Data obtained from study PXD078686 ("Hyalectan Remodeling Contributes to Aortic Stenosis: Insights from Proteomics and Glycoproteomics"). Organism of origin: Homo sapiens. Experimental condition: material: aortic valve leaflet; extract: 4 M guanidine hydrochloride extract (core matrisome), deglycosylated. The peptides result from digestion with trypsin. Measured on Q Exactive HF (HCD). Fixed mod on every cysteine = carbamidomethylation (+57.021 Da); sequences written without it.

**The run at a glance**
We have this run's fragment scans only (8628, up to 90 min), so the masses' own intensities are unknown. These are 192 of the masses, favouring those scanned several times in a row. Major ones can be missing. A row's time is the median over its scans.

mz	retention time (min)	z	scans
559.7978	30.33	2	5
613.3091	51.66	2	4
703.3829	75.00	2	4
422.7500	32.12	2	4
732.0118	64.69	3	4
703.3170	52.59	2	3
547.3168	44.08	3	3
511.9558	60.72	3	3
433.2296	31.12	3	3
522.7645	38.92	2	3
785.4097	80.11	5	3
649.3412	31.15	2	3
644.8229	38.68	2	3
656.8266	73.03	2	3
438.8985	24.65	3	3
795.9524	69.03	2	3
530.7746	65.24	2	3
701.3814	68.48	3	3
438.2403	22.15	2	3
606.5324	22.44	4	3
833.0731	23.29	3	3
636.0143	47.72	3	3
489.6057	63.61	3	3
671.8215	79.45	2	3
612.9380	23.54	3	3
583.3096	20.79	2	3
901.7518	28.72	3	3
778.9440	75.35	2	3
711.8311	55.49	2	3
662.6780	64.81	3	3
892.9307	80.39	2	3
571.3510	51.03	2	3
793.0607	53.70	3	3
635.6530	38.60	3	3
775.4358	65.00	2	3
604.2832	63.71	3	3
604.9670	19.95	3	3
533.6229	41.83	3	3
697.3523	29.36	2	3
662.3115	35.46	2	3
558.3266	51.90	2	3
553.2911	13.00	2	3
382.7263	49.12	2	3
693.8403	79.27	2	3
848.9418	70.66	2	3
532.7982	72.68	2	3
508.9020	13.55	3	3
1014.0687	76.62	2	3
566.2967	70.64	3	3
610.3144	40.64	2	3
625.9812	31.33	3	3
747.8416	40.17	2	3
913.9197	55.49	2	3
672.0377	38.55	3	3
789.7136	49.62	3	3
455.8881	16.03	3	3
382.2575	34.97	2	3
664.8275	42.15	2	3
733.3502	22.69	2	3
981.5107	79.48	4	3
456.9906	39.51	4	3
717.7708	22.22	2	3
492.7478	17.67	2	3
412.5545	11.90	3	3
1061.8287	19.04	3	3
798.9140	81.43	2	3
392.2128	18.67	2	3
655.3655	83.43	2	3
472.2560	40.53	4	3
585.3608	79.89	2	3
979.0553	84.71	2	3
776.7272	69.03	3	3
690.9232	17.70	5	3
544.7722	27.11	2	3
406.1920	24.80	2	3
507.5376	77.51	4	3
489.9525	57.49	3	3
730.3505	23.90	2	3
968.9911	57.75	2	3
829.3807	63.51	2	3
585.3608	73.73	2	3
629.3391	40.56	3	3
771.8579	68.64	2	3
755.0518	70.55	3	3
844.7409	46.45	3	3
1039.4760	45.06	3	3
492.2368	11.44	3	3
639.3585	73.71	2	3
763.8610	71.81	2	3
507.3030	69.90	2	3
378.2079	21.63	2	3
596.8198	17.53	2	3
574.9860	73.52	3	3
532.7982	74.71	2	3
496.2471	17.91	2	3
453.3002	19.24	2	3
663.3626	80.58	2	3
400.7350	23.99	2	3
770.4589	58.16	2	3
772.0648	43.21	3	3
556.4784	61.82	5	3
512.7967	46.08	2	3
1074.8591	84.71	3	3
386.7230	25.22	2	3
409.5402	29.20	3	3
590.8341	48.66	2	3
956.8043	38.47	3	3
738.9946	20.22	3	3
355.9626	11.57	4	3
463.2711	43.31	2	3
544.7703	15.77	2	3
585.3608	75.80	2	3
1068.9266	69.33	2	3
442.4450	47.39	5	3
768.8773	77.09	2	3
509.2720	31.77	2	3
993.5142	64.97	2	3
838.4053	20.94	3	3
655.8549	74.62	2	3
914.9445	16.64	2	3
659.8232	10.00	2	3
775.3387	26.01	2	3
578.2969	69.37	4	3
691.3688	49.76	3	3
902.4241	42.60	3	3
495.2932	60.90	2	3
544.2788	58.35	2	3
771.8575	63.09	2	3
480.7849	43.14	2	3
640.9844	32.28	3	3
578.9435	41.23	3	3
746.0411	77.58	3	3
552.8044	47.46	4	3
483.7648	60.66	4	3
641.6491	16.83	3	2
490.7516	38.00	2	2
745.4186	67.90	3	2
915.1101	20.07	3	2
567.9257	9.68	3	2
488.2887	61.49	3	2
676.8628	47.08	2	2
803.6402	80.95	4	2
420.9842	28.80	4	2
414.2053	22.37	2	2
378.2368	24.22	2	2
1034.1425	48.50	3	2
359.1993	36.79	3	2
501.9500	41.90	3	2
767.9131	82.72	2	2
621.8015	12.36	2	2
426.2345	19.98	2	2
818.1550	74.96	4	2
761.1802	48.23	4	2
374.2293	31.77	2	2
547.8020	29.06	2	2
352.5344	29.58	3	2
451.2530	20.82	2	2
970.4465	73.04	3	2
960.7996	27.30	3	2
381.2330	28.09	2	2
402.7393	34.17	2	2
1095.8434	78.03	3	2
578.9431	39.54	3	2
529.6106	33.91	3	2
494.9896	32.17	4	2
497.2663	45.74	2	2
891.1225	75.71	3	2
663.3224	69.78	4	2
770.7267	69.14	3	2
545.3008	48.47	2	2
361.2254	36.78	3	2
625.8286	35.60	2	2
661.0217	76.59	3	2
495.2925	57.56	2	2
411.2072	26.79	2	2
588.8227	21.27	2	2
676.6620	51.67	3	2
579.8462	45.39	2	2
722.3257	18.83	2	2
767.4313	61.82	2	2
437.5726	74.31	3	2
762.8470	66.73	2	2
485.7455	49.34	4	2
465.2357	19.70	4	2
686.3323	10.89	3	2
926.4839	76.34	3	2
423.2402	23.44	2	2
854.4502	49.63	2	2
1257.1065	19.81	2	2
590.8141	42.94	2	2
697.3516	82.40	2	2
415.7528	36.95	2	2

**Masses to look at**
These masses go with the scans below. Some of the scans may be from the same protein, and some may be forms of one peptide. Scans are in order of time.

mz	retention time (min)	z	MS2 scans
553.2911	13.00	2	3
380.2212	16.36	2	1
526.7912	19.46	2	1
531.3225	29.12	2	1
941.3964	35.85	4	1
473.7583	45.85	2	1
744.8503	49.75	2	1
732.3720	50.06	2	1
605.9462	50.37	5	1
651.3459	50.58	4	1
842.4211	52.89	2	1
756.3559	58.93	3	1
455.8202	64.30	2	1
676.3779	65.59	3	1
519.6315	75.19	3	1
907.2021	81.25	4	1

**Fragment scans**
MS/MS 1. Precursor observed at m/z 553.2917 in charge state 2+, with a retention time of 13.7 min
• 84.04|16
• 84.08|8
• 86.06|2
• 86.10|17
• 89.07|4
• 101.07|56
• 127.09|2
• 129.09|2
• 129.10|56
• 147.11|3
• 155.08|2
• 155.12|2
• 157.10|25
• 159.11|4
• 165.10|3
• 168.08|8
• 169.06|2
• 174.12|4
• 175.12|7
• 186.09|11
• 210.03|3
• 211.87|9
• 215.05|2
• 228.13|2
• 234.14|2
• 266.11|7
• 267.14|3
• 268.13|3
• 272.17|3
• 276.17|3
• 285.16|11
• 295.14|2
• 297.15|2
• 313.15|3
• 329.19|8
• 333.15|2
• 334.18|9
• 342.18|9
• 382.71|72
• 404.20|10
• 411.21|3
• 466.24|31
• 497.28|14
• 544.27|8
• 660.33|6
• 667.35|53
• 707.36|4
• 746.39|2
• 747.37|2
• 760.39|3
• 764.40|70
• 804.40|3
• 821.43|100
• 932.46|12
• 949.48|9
Assigned peaks: 84.04 = immonium E-H2O, 84.08 = immonium K-NH3, 86.10 = immonium L/I, 101.07 = immonium Q, 129.10 = a_2, 147.11 = y_1, 157.10 = b_2, 267.14 = b_3-H2O, 268.13 = b_3-NH3, 285.16 = b_3, 411.21 = y_6²⁺, 466.24 = y_7-H2O²⁺, 804.40 = y_6-NH3, 821.43 = y_6, 932.46 = y_7-NH3, 949.48 = y_7
Matches:
1) GVQWM[+15.9949]ELVK | 70%
From: Sodium-dependent phosphate transporter 2 (SLC20A2, Q08357), if the peptide is right

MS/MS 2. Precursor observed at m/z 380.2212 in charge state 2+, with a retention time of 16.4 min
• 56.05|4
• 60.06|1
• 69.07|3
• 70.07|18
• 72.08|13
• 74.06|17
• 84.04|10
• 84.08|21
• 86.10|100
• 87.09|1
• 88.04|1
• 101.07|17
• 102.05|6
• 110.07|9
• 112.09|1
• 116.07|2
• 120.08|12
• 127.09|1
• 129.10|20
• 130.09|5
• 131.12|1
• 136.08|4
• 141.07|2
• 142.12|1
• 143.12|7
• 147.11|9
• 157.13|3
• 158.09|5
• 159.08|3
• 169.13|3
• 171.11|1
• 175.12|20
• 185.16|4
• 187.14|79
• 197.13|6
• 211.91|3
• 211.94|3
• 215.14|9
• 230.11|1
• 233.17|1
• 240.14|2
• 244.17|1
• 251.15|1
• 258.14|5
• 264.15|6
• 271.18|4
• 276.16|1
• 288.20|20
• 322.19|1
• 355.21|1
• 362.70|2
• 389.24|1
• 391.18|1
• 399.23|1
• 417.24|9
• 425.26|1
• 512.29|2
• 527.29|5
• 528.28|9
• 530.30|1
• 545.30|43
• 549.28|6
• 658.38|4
Assigned peaks: 70.07 = immonium P, 72.08 = immonium V, 74.06 = a_1, 86.10 = immonium L/I, 112.09 = immonium R-NH3, 158.09 = y_1-NH3, 175.12 = y_1, 187.14 = a_2, 197.13 = b_2-H2O, 215.14 = b_2, 264.15 = y_5-H2O²⁺, 527.29 = y_5-H2O, 528.28 = y_5-NH3, 545.30 = y_5, 658.38 = y_6
Matches:
1) TLPSVSR | 75%
2) TLPSSVR | 10%
Different peptides fit this precursor.
From: Golgi-associated kinase 1B (GASK1B, Q6UWH4), if the peptide is right

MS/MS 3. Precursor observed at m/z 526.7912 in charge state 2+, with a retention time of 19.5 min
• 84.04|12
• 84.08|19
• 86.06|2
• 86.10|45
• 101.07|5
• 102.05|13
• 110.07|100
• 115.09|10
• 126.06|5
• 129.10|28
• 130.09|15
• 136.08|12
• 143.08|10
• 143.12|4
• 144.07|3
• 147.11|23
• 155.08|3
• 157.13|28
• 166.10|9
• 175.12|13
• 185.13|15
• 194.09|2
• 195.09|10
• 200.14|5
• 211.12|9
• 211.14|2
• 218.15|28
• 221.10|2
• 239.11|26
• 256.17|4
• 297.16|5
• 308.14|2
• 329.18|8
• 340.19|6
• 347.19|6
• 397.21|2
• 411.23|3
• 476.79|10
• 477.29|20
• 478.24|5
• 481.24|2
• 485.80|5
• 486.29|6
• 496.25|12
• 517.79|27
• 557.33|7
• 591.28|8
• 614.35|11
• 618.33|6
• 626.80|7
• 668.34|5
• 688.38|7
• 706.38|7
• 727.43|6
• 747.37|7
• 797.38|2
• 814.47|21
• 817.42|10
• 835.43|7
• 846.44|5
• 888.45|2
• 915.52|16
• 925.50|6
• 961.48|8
Assigned peaks: 84.04 = immonium E-H2O, 84.08 = immonium K-NH3, 86.10 = immonium L/I, 102.05 = immonium E, 110.07 = immonium H, 129.10 = y_1-H2O, 130.09 = y_1-NH3, 147.11 = y_1, 155.08 = GP internal, 200.14 = y_2-H2O, 211.12 = a_2, 211.14 = PL internal, 218.15 = y_2, 221.10 = b_2-H2O, 239.11 = b_2, 297.16 = b_6²⁺, 308.14 = b_3-H2O, 329.18 = y_3-H2O, 340.19 = PLE internal, 347.19 = y_3, 397.21 = GPLE internal, 478.24 = b_5-H2O, 496.25 = b_5, 517.79 = prec-H2O²⁺, 557.33 = y_5, 614.35 = y_6, 688.38 = b_7-H2O, 706.38 = b_7, 727.43 = y_7, 814.47 = y_8, 817.42 = b_8-H2O, 835.43 = b_8, 888.45 = b_9-H2O, 915.52 = y_9
Matches:
1) HTSLGPLEAK | 99%
From: Complement component C8 alpha chain (C8A, P07357)
Probably mixed in: ALAAAGYDVEKNNSR/3 at m/z 526.93, with 175.12 = y_1, 185.13 = b_2, 256.17 = b_3, 618.33 = y_5, 747.37 = y_6, 846.44 = y_7

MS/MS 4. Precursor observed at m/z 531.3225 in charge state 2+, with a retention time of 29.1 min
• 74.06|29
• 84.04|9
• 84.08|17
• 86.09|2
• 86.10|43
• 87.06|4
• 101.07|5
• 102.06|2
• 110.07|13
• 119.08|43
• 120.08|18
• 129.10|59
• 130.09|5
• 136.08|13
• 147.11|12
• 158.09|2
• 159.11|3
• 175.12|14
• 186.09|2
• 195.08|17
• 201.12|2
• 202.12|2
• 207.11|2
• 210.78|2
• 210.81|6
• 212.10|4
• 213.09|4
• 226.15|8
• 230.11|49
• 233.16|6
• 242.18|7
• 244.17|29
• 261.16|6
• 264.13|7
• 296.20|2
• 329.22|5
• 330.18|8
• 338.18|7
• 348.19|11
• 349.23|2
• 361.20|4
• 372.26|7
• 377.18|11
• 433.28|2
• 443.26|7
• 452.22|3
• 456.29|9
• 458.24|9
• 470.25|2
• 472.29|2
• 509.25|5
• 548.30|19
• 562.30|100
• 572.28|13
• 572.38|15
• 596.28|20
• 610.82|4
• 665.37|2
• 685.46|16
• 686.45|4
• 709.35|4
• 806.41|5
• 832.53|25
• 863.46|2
Assigned peaks: 74.06 = a_1, 84.04 = immonium Q-NH3, 84.08 = immonium K-NH3, 86.10 = immonium L/I, 101.07 = immonium Q, 120.08 = immonium F, 129.10 = y_1-H2O, 130.09 = y_1-NH3, 147.11 = y_1, 202.12 = a_2, 212.10 = b_2-H2O, 213.09 = b_2-NH3, 226.15 = y_2-H2O, 230.11 = b_2, 244.17 = y_2, 329.22 = SLK internal, 330.18 = FIS-H2O internal, 348.19 = FIS internal, 372.26 = y_3, 377.18 = b_3, 472.29 = y_8-NH3²⁺, 572.38 = y_5, 685.46 = y_6, 832.53 = y_7
Matches:
1) TQFISLKPK | 99%
From: Target of Nesh-SH3 (ABI3BP, Q7Z7G0)

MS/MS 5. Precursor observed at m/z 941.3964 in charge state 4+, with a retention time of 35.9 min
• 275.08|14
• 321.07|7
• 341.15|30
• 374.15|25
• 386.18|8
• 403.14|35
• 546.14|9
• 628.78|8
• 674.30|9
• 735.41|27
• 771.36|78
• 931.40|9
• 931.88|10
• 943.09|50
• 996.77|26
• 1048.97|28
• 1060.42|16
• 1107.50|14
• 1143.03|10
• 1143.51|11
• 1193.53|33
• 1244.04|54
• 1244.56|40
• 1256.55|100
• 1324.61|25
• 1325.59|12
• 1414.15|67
Assigned peaks: 275.08 = CGG internal, 374.15 = b_3, 386.18 = y_6²⁺, 403.14 = CQN internal, 628.78 = y_10²⁺, 674.30 = y_5, 771.36 = y_6, 1048.97 = y_17²⁺, 1060.42 = y_8, 1256.55 = y_10
Matches:
1) NVCGGQCCPGWTTAN[+0.9840]STNHCIKPVCEPPCQNR at M+2 | 35%
2) NVCGGQCCPGWTTANSTNHCIKPVCEPPCQNR at M+3 | 10%
3) NVCGGQ[+0.9840]CCPGWTTANSTNHCIKPVCEPPCQNR at M+2 | 10%
Deamidation and a 13C precursor both add about 1 Da.
From: Latent-transforming growth factor beta-binding protein 2 (LTBP2, Q14767), if the peptide is right

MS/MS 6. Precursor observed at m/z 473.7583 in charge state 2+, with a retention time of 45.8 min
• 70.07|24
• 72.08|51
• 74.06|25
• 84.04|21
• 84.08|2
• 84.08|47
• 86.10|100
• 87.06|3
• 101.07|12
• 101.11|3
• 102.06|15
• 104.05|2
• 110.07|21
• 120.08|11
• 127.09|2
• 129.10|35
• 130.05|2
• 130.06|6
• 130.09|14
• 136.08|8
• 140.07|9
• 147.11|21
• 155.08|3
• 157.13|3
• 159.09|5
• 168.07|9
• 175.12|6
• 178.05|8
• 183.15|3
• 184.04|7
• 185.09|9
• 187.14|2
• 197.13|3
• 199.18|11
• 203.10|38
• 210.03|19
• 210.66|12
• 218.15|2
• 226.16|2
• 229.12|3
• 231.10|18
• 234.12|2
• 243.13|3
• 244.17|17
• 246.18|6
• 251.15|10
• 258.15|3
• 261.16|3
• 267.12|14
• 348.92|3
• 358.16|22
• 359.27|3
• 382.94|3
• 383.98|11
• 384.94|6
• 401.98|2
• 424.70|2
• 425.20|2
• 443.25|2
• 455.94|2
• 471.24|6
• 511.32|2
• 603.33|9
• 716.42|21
Assigned peaks: 72.08 = immonium V, 74.06 = a_1, 84.04 = immonium E-H2O, 84.08 = immonium K-NH3, 86.10 = immonium L/I, 101.11 = immonium K, 102.06 = immonium E, 129.10 = y_1-H2O, 130.09 = y_1-NH3, 147.11 = y_1, 203.10 = a_2, 229.12 = DL internal, 231.10 = b_2, 243.13 = EL internal, 246.18 = y_2, 358.16 = LED internal, 359.27 = y_3, 471.24 = LEDL internal, 603.33 = y_5, 716.42 = y_6
Matches:
1) TELEDLVK | 98%
From: Chordin-like protein 1 (CHRDL1, Q9BU40)

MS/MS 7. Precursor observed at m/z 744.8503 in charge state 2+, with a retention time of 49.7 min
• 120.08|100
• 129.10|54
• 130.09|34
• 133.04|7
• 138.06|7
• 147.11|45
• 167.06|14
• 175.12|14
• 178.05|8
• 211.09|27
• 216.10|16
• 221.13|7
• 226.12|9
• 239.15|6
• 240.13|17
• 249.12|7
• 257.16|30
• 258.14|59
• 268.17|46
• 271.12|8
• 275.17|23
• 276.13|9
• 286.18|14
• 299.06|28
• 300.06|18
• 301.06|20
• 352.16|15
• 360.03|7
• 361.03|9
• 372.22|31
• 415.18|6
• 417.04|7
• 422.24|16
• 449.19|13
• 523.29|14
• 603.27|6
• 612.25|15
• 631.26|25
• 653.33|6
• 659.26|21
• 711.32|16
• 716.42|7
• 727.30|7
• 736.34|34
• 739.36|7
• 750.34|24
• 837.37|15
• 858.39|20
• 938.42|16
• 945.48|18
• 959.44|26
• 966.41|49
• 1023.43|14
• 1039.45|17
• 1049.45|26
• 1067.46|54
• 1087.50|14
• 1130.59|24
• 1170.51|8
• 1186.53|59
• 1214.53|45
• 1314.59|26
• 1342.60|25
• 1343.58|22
Assigned peaks: 120.08 = immonium F, 129.10 = y_1-H2O, 130.09 = y_1-NH3, 147.11 = y_1, 221.13 = TF-CO internal, 249.12 = TF internal, 257.16 = y_2-H2O, 258.14 = y_2-NH3, 271.12 = b_2-NH3, 275.17 = y_2, 276.13 = FQ internal, 422.24 = y_3, 523.29 = y_4, 603.27 = b_4, 736.34 = prec-NH3²⁺, 739.36 = y_6, 750.34 = b_5, 837.37 = b_6, 938.42 = a_7, 966.41 = b_7, 1049.45 = b_8-H2O, 1067.46 = b_8, 1186.53 = a_9, 1214.53 = b_9, 1314.59 = a_10, 1342.60 = b_10
Matches:
1) MREWFSETFQK | 99%
From: Apolipoprotein C-I (APOC1, P02654)

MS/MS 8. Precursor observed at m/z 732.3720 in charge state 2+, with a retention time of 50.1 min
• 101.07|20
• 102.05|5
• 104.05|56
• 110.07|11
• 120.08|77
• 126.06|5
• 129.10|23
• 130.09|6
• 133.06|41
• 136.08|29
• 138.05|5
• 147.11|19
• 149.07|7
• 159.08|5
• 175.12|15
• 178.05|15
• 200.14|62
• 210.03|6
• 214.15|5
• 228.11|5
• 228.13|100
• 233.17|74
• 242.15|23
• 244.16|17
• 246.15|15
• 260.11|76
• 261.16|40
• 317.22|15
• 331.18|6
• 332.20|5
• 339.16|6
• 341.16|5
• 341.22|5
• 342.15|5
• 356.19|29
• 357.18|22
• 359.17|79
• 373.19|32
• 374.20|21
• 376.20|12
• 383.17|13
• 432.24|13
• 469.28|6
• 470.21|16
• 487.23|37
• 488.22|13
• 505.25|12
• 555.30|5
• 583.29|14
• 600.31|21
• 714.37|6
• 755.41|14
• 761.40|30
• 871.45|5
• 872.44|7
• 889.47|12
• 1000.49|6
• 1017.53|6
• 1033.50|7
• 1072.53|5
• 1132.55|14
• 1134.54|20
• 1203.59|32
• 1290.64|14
Assigned peaks: 101.07 = immonium Q, 102.05 = immonium E, 120.08 = immonium F, 129.10 = y_1-H2O, 130.09 = y_1-NH3, 147.11 = y_1, 233.17 = a_2, 261.16 = b_2, 317.22 = y_3, 332.20 = b_3, 432.24 = y_4, 761.40 = y_7, 871.45 = y_8-H2O, 872.44 = y_8-NH3, 889.47 = y_8, 1000.49 = y_9-NH3, 1017.53 = y_9, 1132.55 = y_10, 1203.59 = y_11
Matches:
1) FLADQQSEIDGLK | 99%
From: Nucleoprotein TPR (TPR, P12270)

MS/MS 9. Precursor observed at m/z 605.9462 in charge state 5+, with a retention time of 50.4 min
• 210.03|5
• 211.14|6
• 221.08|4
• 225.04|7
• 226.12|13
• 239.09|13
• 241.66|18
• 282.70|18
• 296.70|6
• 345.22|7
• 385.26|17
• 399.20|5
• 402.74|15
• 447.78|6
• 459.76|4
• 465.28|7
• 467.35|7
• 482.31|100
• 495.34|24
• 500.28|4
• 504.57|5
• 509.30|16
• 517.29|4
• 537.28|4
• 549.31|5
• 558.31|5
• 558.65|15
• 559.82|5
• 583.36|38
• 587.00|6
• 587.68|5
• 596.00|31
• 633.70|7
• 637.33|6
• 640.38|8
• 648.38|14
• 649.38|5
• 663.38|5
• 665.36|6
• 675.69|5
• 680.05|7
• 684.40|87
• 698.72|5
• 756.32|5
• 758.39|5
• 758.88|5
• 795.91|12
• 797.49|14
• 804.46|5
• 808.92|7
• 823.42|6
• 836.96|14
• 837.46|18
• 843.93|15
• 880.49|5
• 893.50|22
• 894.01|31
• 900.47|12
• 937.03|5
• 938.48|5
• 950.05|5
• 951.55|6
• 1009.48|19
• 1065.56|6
Assigned peaks: 211.14 = PL internal, 241.66 = y_4²⁺, 296.70 = b_5²⁺, 345.22 = b_6²⁺, 385.26 = y_3, 402.74 = b_7²⁺, 447.78 = y_8²⁺, 459.76 = b_8²⁺, 465.28 = y_4-NH3, 467.35 = a_4, 482.31 = y_4, 495.34 = b_4, 500.28 = b_9-H2O²⁺, 509.30 = b_9²⁺, 558.31 = b_17³⁺, 559.82 = b_10²⁺, 583.36 = y_5, 596.00 = b_18³⁺, 633.70 = b_19³⁺, 684.40 = y_6, 797.49 = y_7, 804.46 = b_7, 836.96 = b_17²⁺, 837.46 = b_17²⁺ isotope, 880.49 = b_27³⁺, 893.50 = b_18²⁺, 894.01 = b_18²⁺ isotope, 950.05 = b_19²⁺, 951.55 = y_9
Matches:
1) RKPLPPN[+0.9840]NVTGKPGSAGIISSGPITTPPLR at M+2 | 85%
2) RKPLPPNN[+0.9840]VTGKPGSAGIISSGPITTPPLR at M+2 | 5%
From: Target of Nesh-SH3 (ABI3BP, Q7Z7G0)

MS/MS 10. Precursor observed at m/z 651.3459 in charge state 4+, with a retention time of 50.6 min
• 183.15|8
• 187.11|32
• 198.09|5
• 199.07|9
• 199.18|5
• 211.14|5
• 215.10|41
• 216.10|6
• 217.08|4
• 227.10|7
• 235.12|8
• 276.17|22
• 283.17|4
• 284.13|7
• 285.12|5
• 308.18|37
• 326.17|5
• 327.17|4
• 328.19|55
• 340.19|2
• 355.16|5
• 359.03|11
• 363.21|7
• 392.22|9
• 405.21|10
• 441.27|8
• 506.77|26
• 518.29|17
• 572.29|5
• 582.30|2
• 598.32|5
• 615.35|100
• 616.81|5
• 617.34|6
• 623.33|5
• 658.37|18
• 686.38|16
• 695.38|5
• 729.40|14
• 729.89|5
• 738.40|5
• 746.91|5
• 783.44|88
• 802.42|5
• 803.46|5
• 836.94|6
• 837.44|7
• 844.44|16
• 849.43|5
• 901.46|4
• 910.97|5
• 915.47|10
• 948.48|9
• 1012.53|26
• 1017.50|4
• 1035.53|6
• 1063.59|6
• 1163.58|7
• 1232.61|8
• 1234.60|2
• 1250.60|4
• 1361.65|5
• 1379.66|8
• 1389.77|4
Assigned peaks: 183.15 = LP-CO internal, 187.11 = a_2, 199.07 = SE-H2O internal, 211.14 = LP internal, 215.10 = b_2, 217.08 = SE internal, 227.10 = PE internal, 235.12 = PH internal, 276.17 = y_2, 308.18 = y_5²⁺, 326.17 = PEV internal, 328.19 = b_3, 340.19 = PLE internal, 363.21 = PHK internal, 392.22 = y_7²⁺, 405.21 = y_3, 441.27 = b_4, 518.29 = y_4, 598.32 = y_5-NH3, 615.35 = y_5, 623.33 = PHKPY internal, 686.38 = y_6, 738.40 = b_13²⁺, 783.44 = y_7, 802.42 = b_14²⁺, 836.94 = b_15-H2O²⁺, 837.44 = b_15-H2O²⁺ isotope, 901.46 = b_16-H2O²⁺, 1063.59 = b_9
Matches:
1) DVLLPHKPYPEVSQSEPAPLETR | 99%
From: Target of Nesh-SH3 (ABI3BP, Q7Z7G0)
Probably mixed in: SAMPADAPLCLR/2 at m/z 651.32, with 658.37 = y_5, 729.40 = y_6, 844.44 = y_7, 915.47 = y_8, 1012.53 = y_9

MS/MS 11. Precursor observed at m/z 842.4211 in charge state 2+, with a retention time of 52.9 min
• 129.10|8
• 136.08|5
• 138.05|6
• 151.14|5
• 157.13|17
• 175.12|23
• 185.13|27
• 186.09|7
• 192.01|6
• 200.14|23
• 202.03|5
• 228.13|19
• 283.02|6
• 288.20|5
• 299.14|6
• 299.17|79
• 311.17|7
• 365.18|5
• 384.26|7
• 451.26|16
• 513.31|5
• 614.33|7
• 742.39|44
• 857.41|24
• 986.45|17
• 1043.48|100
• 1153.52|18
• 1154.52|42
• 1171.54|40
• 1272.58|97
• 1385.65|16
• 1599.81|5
Assigned peaks: 136.08 = immonium Y, 157.13 = a_2, 175.12 = y_1, 185.13 = b_2, 186.09 = AN internal, 200.14 = NL-CO internal, 228.13 = NL internal, 288.20 = y_2, 299.17 = b_3, 451.26 = y_3, 513.31 = b_5, 614.33 = y_4, 742.39 = y_5, 857.41 = y_6, 986.45 = y_7, 1043.48 = y_8, 1153.52 = y_9-H2O, 1154.52 = y_9-NH3, 1171.54 = y_9, 1272.58 = y_10, 1385.65 = y_11
Matches:
1) LANLTQGEDQYYLR | 99%
From: Clusterin (CLU, P10909)

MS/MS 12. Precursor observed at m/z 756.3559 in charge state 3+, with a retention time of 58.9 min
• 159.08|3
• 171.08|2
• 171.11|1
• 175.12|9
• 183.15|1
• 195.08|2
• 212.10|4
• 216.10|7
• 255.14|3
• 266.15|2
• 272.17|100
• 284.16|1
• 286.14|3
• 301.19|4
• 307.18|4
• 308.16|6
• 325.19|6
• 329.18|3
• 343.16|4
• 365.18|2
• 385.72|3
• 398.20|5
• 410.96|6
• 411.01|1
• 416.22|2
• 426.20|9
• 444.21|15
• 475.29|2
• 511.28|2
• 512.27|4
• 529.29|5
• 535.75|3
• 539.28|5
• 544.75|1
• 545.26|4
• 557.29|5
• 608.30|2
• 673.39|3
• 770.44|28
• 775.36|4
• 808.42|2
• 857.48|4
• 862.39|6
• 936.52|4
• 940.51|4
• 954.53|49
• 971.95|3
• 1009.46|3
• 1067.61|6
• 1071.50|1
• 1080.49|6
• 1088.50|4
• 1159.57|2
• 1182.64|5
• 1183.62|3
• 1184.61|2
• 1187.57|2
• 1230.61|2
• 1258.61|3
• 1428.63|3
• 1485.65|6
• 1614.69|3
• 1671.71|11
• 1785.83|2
Assigned peaks: 159.08 = SA internal, 171.11 = LG internal, 175.12 = y_1, 195.08 = b_2-NH3, 212.10 = b_2, 216.10 = NT internal, 255.14 = y_2-NH3, 266.15 = PVS-H2O internal, 272.17 = y_2, 284.16 = PVS internal, 307.18 = b_3-H2O, 308.16 = b_3-NH3, 325.19 = b_3, 365.18 = b_4-NH3, 398.20 = PVSN internal, 775.36 = y_7, 862.39 = y_8, 971.95 = y_19²⁺, 1009.46 = y_9, 1080.49 = y_10, 1088.50 = b_11, 1159.57 = a_12, 1187.57 = b_12, 1230.61 = a_13, 1258.61 = b_13
Matches:
1) NPLGEGPVSNTVAFSTESADPR and a sodium ion in place of a proton (+21.982 Da), position not fixed by the fragments | 40%
From: Target of Nesh-SH3 (ABI3BP, Q7Z7G0), if the peptide is right

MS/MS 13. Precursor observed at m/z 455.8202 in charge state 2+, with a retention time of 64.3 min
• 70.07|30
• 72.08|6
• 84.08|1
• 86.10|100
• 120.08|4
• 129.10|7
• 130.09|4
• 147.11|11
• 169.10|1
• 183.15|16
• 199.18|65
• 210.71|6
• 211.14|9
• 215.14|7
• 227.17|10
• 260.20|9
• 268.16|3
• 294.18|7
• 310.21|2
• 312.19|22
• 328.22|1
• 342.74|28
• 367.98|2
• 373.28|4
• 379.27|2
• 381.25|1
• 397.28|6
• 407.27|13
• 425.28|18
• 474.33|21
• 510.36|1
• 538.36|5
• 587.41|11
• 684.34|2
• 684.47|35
Assigned peaks: 70.07 = immonium P, 84.08 = immonium K-NH3, 86.10 = immonium L/I, 129.10 = y_1-H2O, 130.09 = y_1-NH3, 147.11 = y_1, 183.15 = IP-CO internal, 199.18 = a_2, 211.14 = IP internal, 215.14 = IT internal, 227.17 = b_2, 260.20 = y_2, 294.18 = PIT-H2O internal, 310.21 = ITI-H2O internal, 312.19 = PIT internal, 328.22 = ITI internal, 342.74 = y_6²⁺, 373.28 = y_3, 425.28 = IPIT internal, 474.33 = y_4, 510.36 = a_5, 538.36 = b_5, 587.41 = y_5, 684.47 = y_6
Matches:
1) LIPITIIK | 99%
From: Target of Nesh-SH3 (ABI3BP, Q7Z7G0)

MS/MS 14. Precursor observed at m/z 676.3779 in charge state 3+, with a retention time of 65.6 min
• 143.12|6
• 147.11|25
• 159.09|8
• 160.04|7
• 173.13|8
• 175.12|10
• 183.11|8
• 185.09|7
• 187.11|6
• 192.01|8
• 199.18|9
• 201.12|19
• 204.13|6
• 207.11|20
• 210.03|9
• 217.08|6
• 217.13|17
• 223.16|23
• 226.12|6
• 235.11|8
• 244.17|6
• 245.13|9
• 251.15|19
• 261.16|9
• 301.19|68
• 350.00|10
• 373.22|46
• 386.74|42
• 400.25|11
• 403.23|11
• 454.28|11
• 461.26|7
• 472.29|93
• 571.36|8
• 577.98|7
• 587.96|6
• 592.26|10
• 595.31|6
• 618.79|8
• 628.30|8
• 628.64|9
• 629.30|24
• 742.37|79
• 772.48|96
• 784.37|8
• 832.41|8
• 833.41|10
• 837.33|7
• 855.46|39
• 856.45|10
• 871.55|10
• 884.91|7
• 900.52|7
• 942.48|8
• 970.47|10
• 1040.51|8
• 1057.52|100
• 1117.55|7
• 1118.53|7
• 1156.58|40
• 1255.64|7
Assigned peaks: 147.11 = y_1, 173.13 = LS-CO internal, 183.11 = b_2-NH3, 187.11 = y_2-NH3, 201.12 = LS internal, 204.13 = y_2, 217.13 = PF-CO internal, 245.13 = PF internal, 301.19 = y_3, 373.22 = PFK internal, 386.74 = y_7²⁺, 400.25 = y_4, 472.29 = VPFK internal, 629.30 = b_6, 742.37 = b_7, 772.48 = y_7, 855.46 = b_8, 871.55 = y_8, 942.48 = b_9, 1057.52 = b_10, 1156.58 = b_11, 1255.64 = b_12
Matches:
1) KAQDEGLLSDVVPFKVPGK | 99%
From: Trifunctional enzyme subunit beta, mitochondrial (HADHB, P55084)

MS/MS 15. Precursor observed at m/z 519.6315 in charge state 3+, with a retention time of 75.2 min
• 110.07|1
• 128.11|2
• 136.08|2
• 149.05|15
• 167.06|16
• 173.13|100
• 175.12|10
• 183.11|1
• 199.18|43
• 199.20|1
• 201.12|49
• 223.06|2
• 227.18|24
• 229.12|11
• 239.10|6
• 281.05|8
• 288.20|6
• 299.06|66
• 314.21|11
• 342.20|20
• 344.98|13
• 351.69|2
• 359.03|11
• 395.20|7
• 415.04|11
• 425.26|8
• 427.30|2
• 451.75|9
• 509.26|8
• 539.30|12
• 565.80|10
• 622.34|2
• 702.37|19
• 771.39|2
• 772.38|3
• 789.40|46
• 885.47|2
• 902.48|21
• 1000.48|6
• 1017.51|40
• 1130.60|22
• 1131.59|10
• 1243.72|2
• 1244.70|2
Assigned peaks: 110.07 = immonium H, 136.08 = immonium Y, 173.13 = a_2, 175.12 = y_1, 183.11 = b_2-H2O, 199.18 = LI-CO internal, 201.12 = b_2, 227.18 = LI internal, 229.12 = LD internal, 288.20 = y_2, 314.21 = b_3, 342.20 = LLD internal, 351.69 = y_5²⁺, 395.20 = y_6²⁺, 425.26 = y_3, 427.30 = b_4, 451.75 = y_7²⁺, 509.26 = y_8²⁺, 539.30 = y_4, 565.80 = y_9²⁺, 622.34 = y_10²⁺, 702.37 = y_5, 771.39 = y_6-H2O, 772.38 = y_6-NH3, 789.40 = y_6, 902.48 = y_7, 1000.48 = y_8-NH3, 1017.51 = y_8, 1130.60 = y_9
Matches:
1) SLILLDLSYNHLR | 99%
From: Fibromodulin (FMOD, Q06828)

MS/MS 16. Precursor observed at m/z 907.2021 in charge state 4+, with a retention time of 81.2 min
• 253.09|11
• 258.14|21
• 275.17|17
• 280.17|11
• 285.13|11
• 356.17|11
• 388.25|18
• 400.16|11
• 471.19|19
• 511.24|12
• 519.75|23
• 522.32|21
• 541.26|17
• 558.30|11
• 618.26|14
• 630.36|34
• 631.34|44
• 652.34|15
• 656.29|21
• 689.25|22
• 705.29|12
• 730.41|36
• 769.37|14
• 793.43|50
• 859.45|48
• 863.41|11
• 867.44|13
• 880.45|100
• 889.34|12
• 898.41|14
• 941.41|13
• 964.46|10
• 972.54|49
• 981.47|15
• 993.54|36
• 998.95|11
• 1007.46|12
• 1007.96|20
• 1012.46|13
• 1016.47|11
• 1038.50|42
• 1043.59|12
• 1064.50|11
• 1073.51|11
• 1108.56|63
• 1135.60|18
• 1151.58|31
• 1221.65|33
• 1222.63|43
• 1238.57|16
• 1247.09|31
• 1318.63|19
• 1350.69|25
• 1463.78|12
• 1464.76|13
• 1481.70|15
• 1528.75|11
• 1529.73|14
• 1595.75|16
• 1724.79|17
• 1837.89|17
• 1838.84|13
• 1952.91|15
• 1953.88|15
Assigned peaks: 258.14 = y_2-NH3, 275.17 = y_2, 388.25 = y_3, 511.24 = b_10-NH3²⁺, 519.75 = b_10²⁺, 630.36 = y_5, 652.34 = b_6, 793.43 = y_6, 863.41 = y_7-NH3, 867.44 = b_8, 880.45 = y_7, 964.46 = b_9-NH3, 981.47 = b_9, 993.54 = y_8, 1038.50 = b_10, 1108.56 = y_9, 1151.58 = b_11, 1221.65 = y_10, 1222.63 = b_12, 1350.69 = y_11, 1463.78 = y_12
Matches:
1) LSHNSLTNNGLASN[+0.9840]TFNSSSLLELDLSYNQLQK at M+2 | 40%
2) LSHNSLTNNGLASNTFN[+0.9840]SSSLLELDLSYNQLQK at M+2 | 40%
3) LSHNSLTNNGLASNTFNSSSLLELDLSYNQLQK at M+3 | 10%
Deamidation and a 13C precursor both add about 1 Da.
From: Fibromodulin (FMOD, Q06828)

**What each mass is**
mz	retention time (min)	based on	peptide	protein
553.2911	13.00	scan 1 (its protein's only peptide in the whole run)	GVQWM[+15.9949]ELVK (uncertain)	SLC20A2, if the peptide is right (rests on one peptide)
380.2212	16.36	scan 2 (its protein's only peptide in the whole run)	TLPSVSR (uncertain)	GASK1B, if the peptide is right (rests on one peptide)
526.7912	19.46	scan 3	HTSLGPLEAK	C8A
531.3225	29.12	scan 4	TQFISLKPK	ABI3BP
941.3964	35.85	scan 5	NVCGGQCCPGWTTAN[+0.9840]STNHCIKPVCEPPCQNR at M+2 (only a guess)	LTBP2, if the peptide is right
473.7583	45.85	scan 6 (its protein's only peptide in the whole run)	TELEDLVK	CHRDL1 (rests on one peptide)
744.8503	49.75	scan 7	MREWFSETFQK	APOC1
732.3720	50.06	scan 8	FLADQQSEIDGLK	TPR
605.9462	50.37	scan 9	RKPLPPN[+0.9840]NVTGKPGSAGIISSGPITTPPLR at M+2	ABI3BP
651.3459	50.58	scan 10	DVLLPHKPYPEVSQSEPAPLETR	ABI3BP
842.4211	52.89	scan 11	LANLTQGEDQYYLR	CLU
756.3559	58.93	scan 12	NPLGEGPVSNTVAFSTESADPR, carrying a sodium ion in place of a proton (+21.982 Da) at an undetermined site (only a guess)	ABI3BP, if the peptide is right
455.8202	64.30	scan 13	LIPITIIK	ABI3BP
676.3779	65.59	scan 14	KAQDEGLLSDVVPFKVPGK	HADHB
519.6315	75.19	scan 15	SLILLDLSYNHLR	FMOD
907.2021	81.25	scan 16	LSHNSLTNNGLASN[+0.9840]TFNSSSLLELDLSYNQLQK at M+2 (uncertain)	FMOD

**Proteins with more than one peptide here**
- Scans 4, 9, 10 and 13: 4 peptides of Target of Nesh-SH3 (ABI3BP, Q7Z7G0). These scans cover residues 240-247, 505-513, 579-601 and 711-740 of its 1068 residues. Scan 12 may belong here too.
- Scans 15 and 16: 2 peptides of Fibromodulin (FMOD, Q06828). These scans cover residues 224-236 and 275-307 of its 376 residues.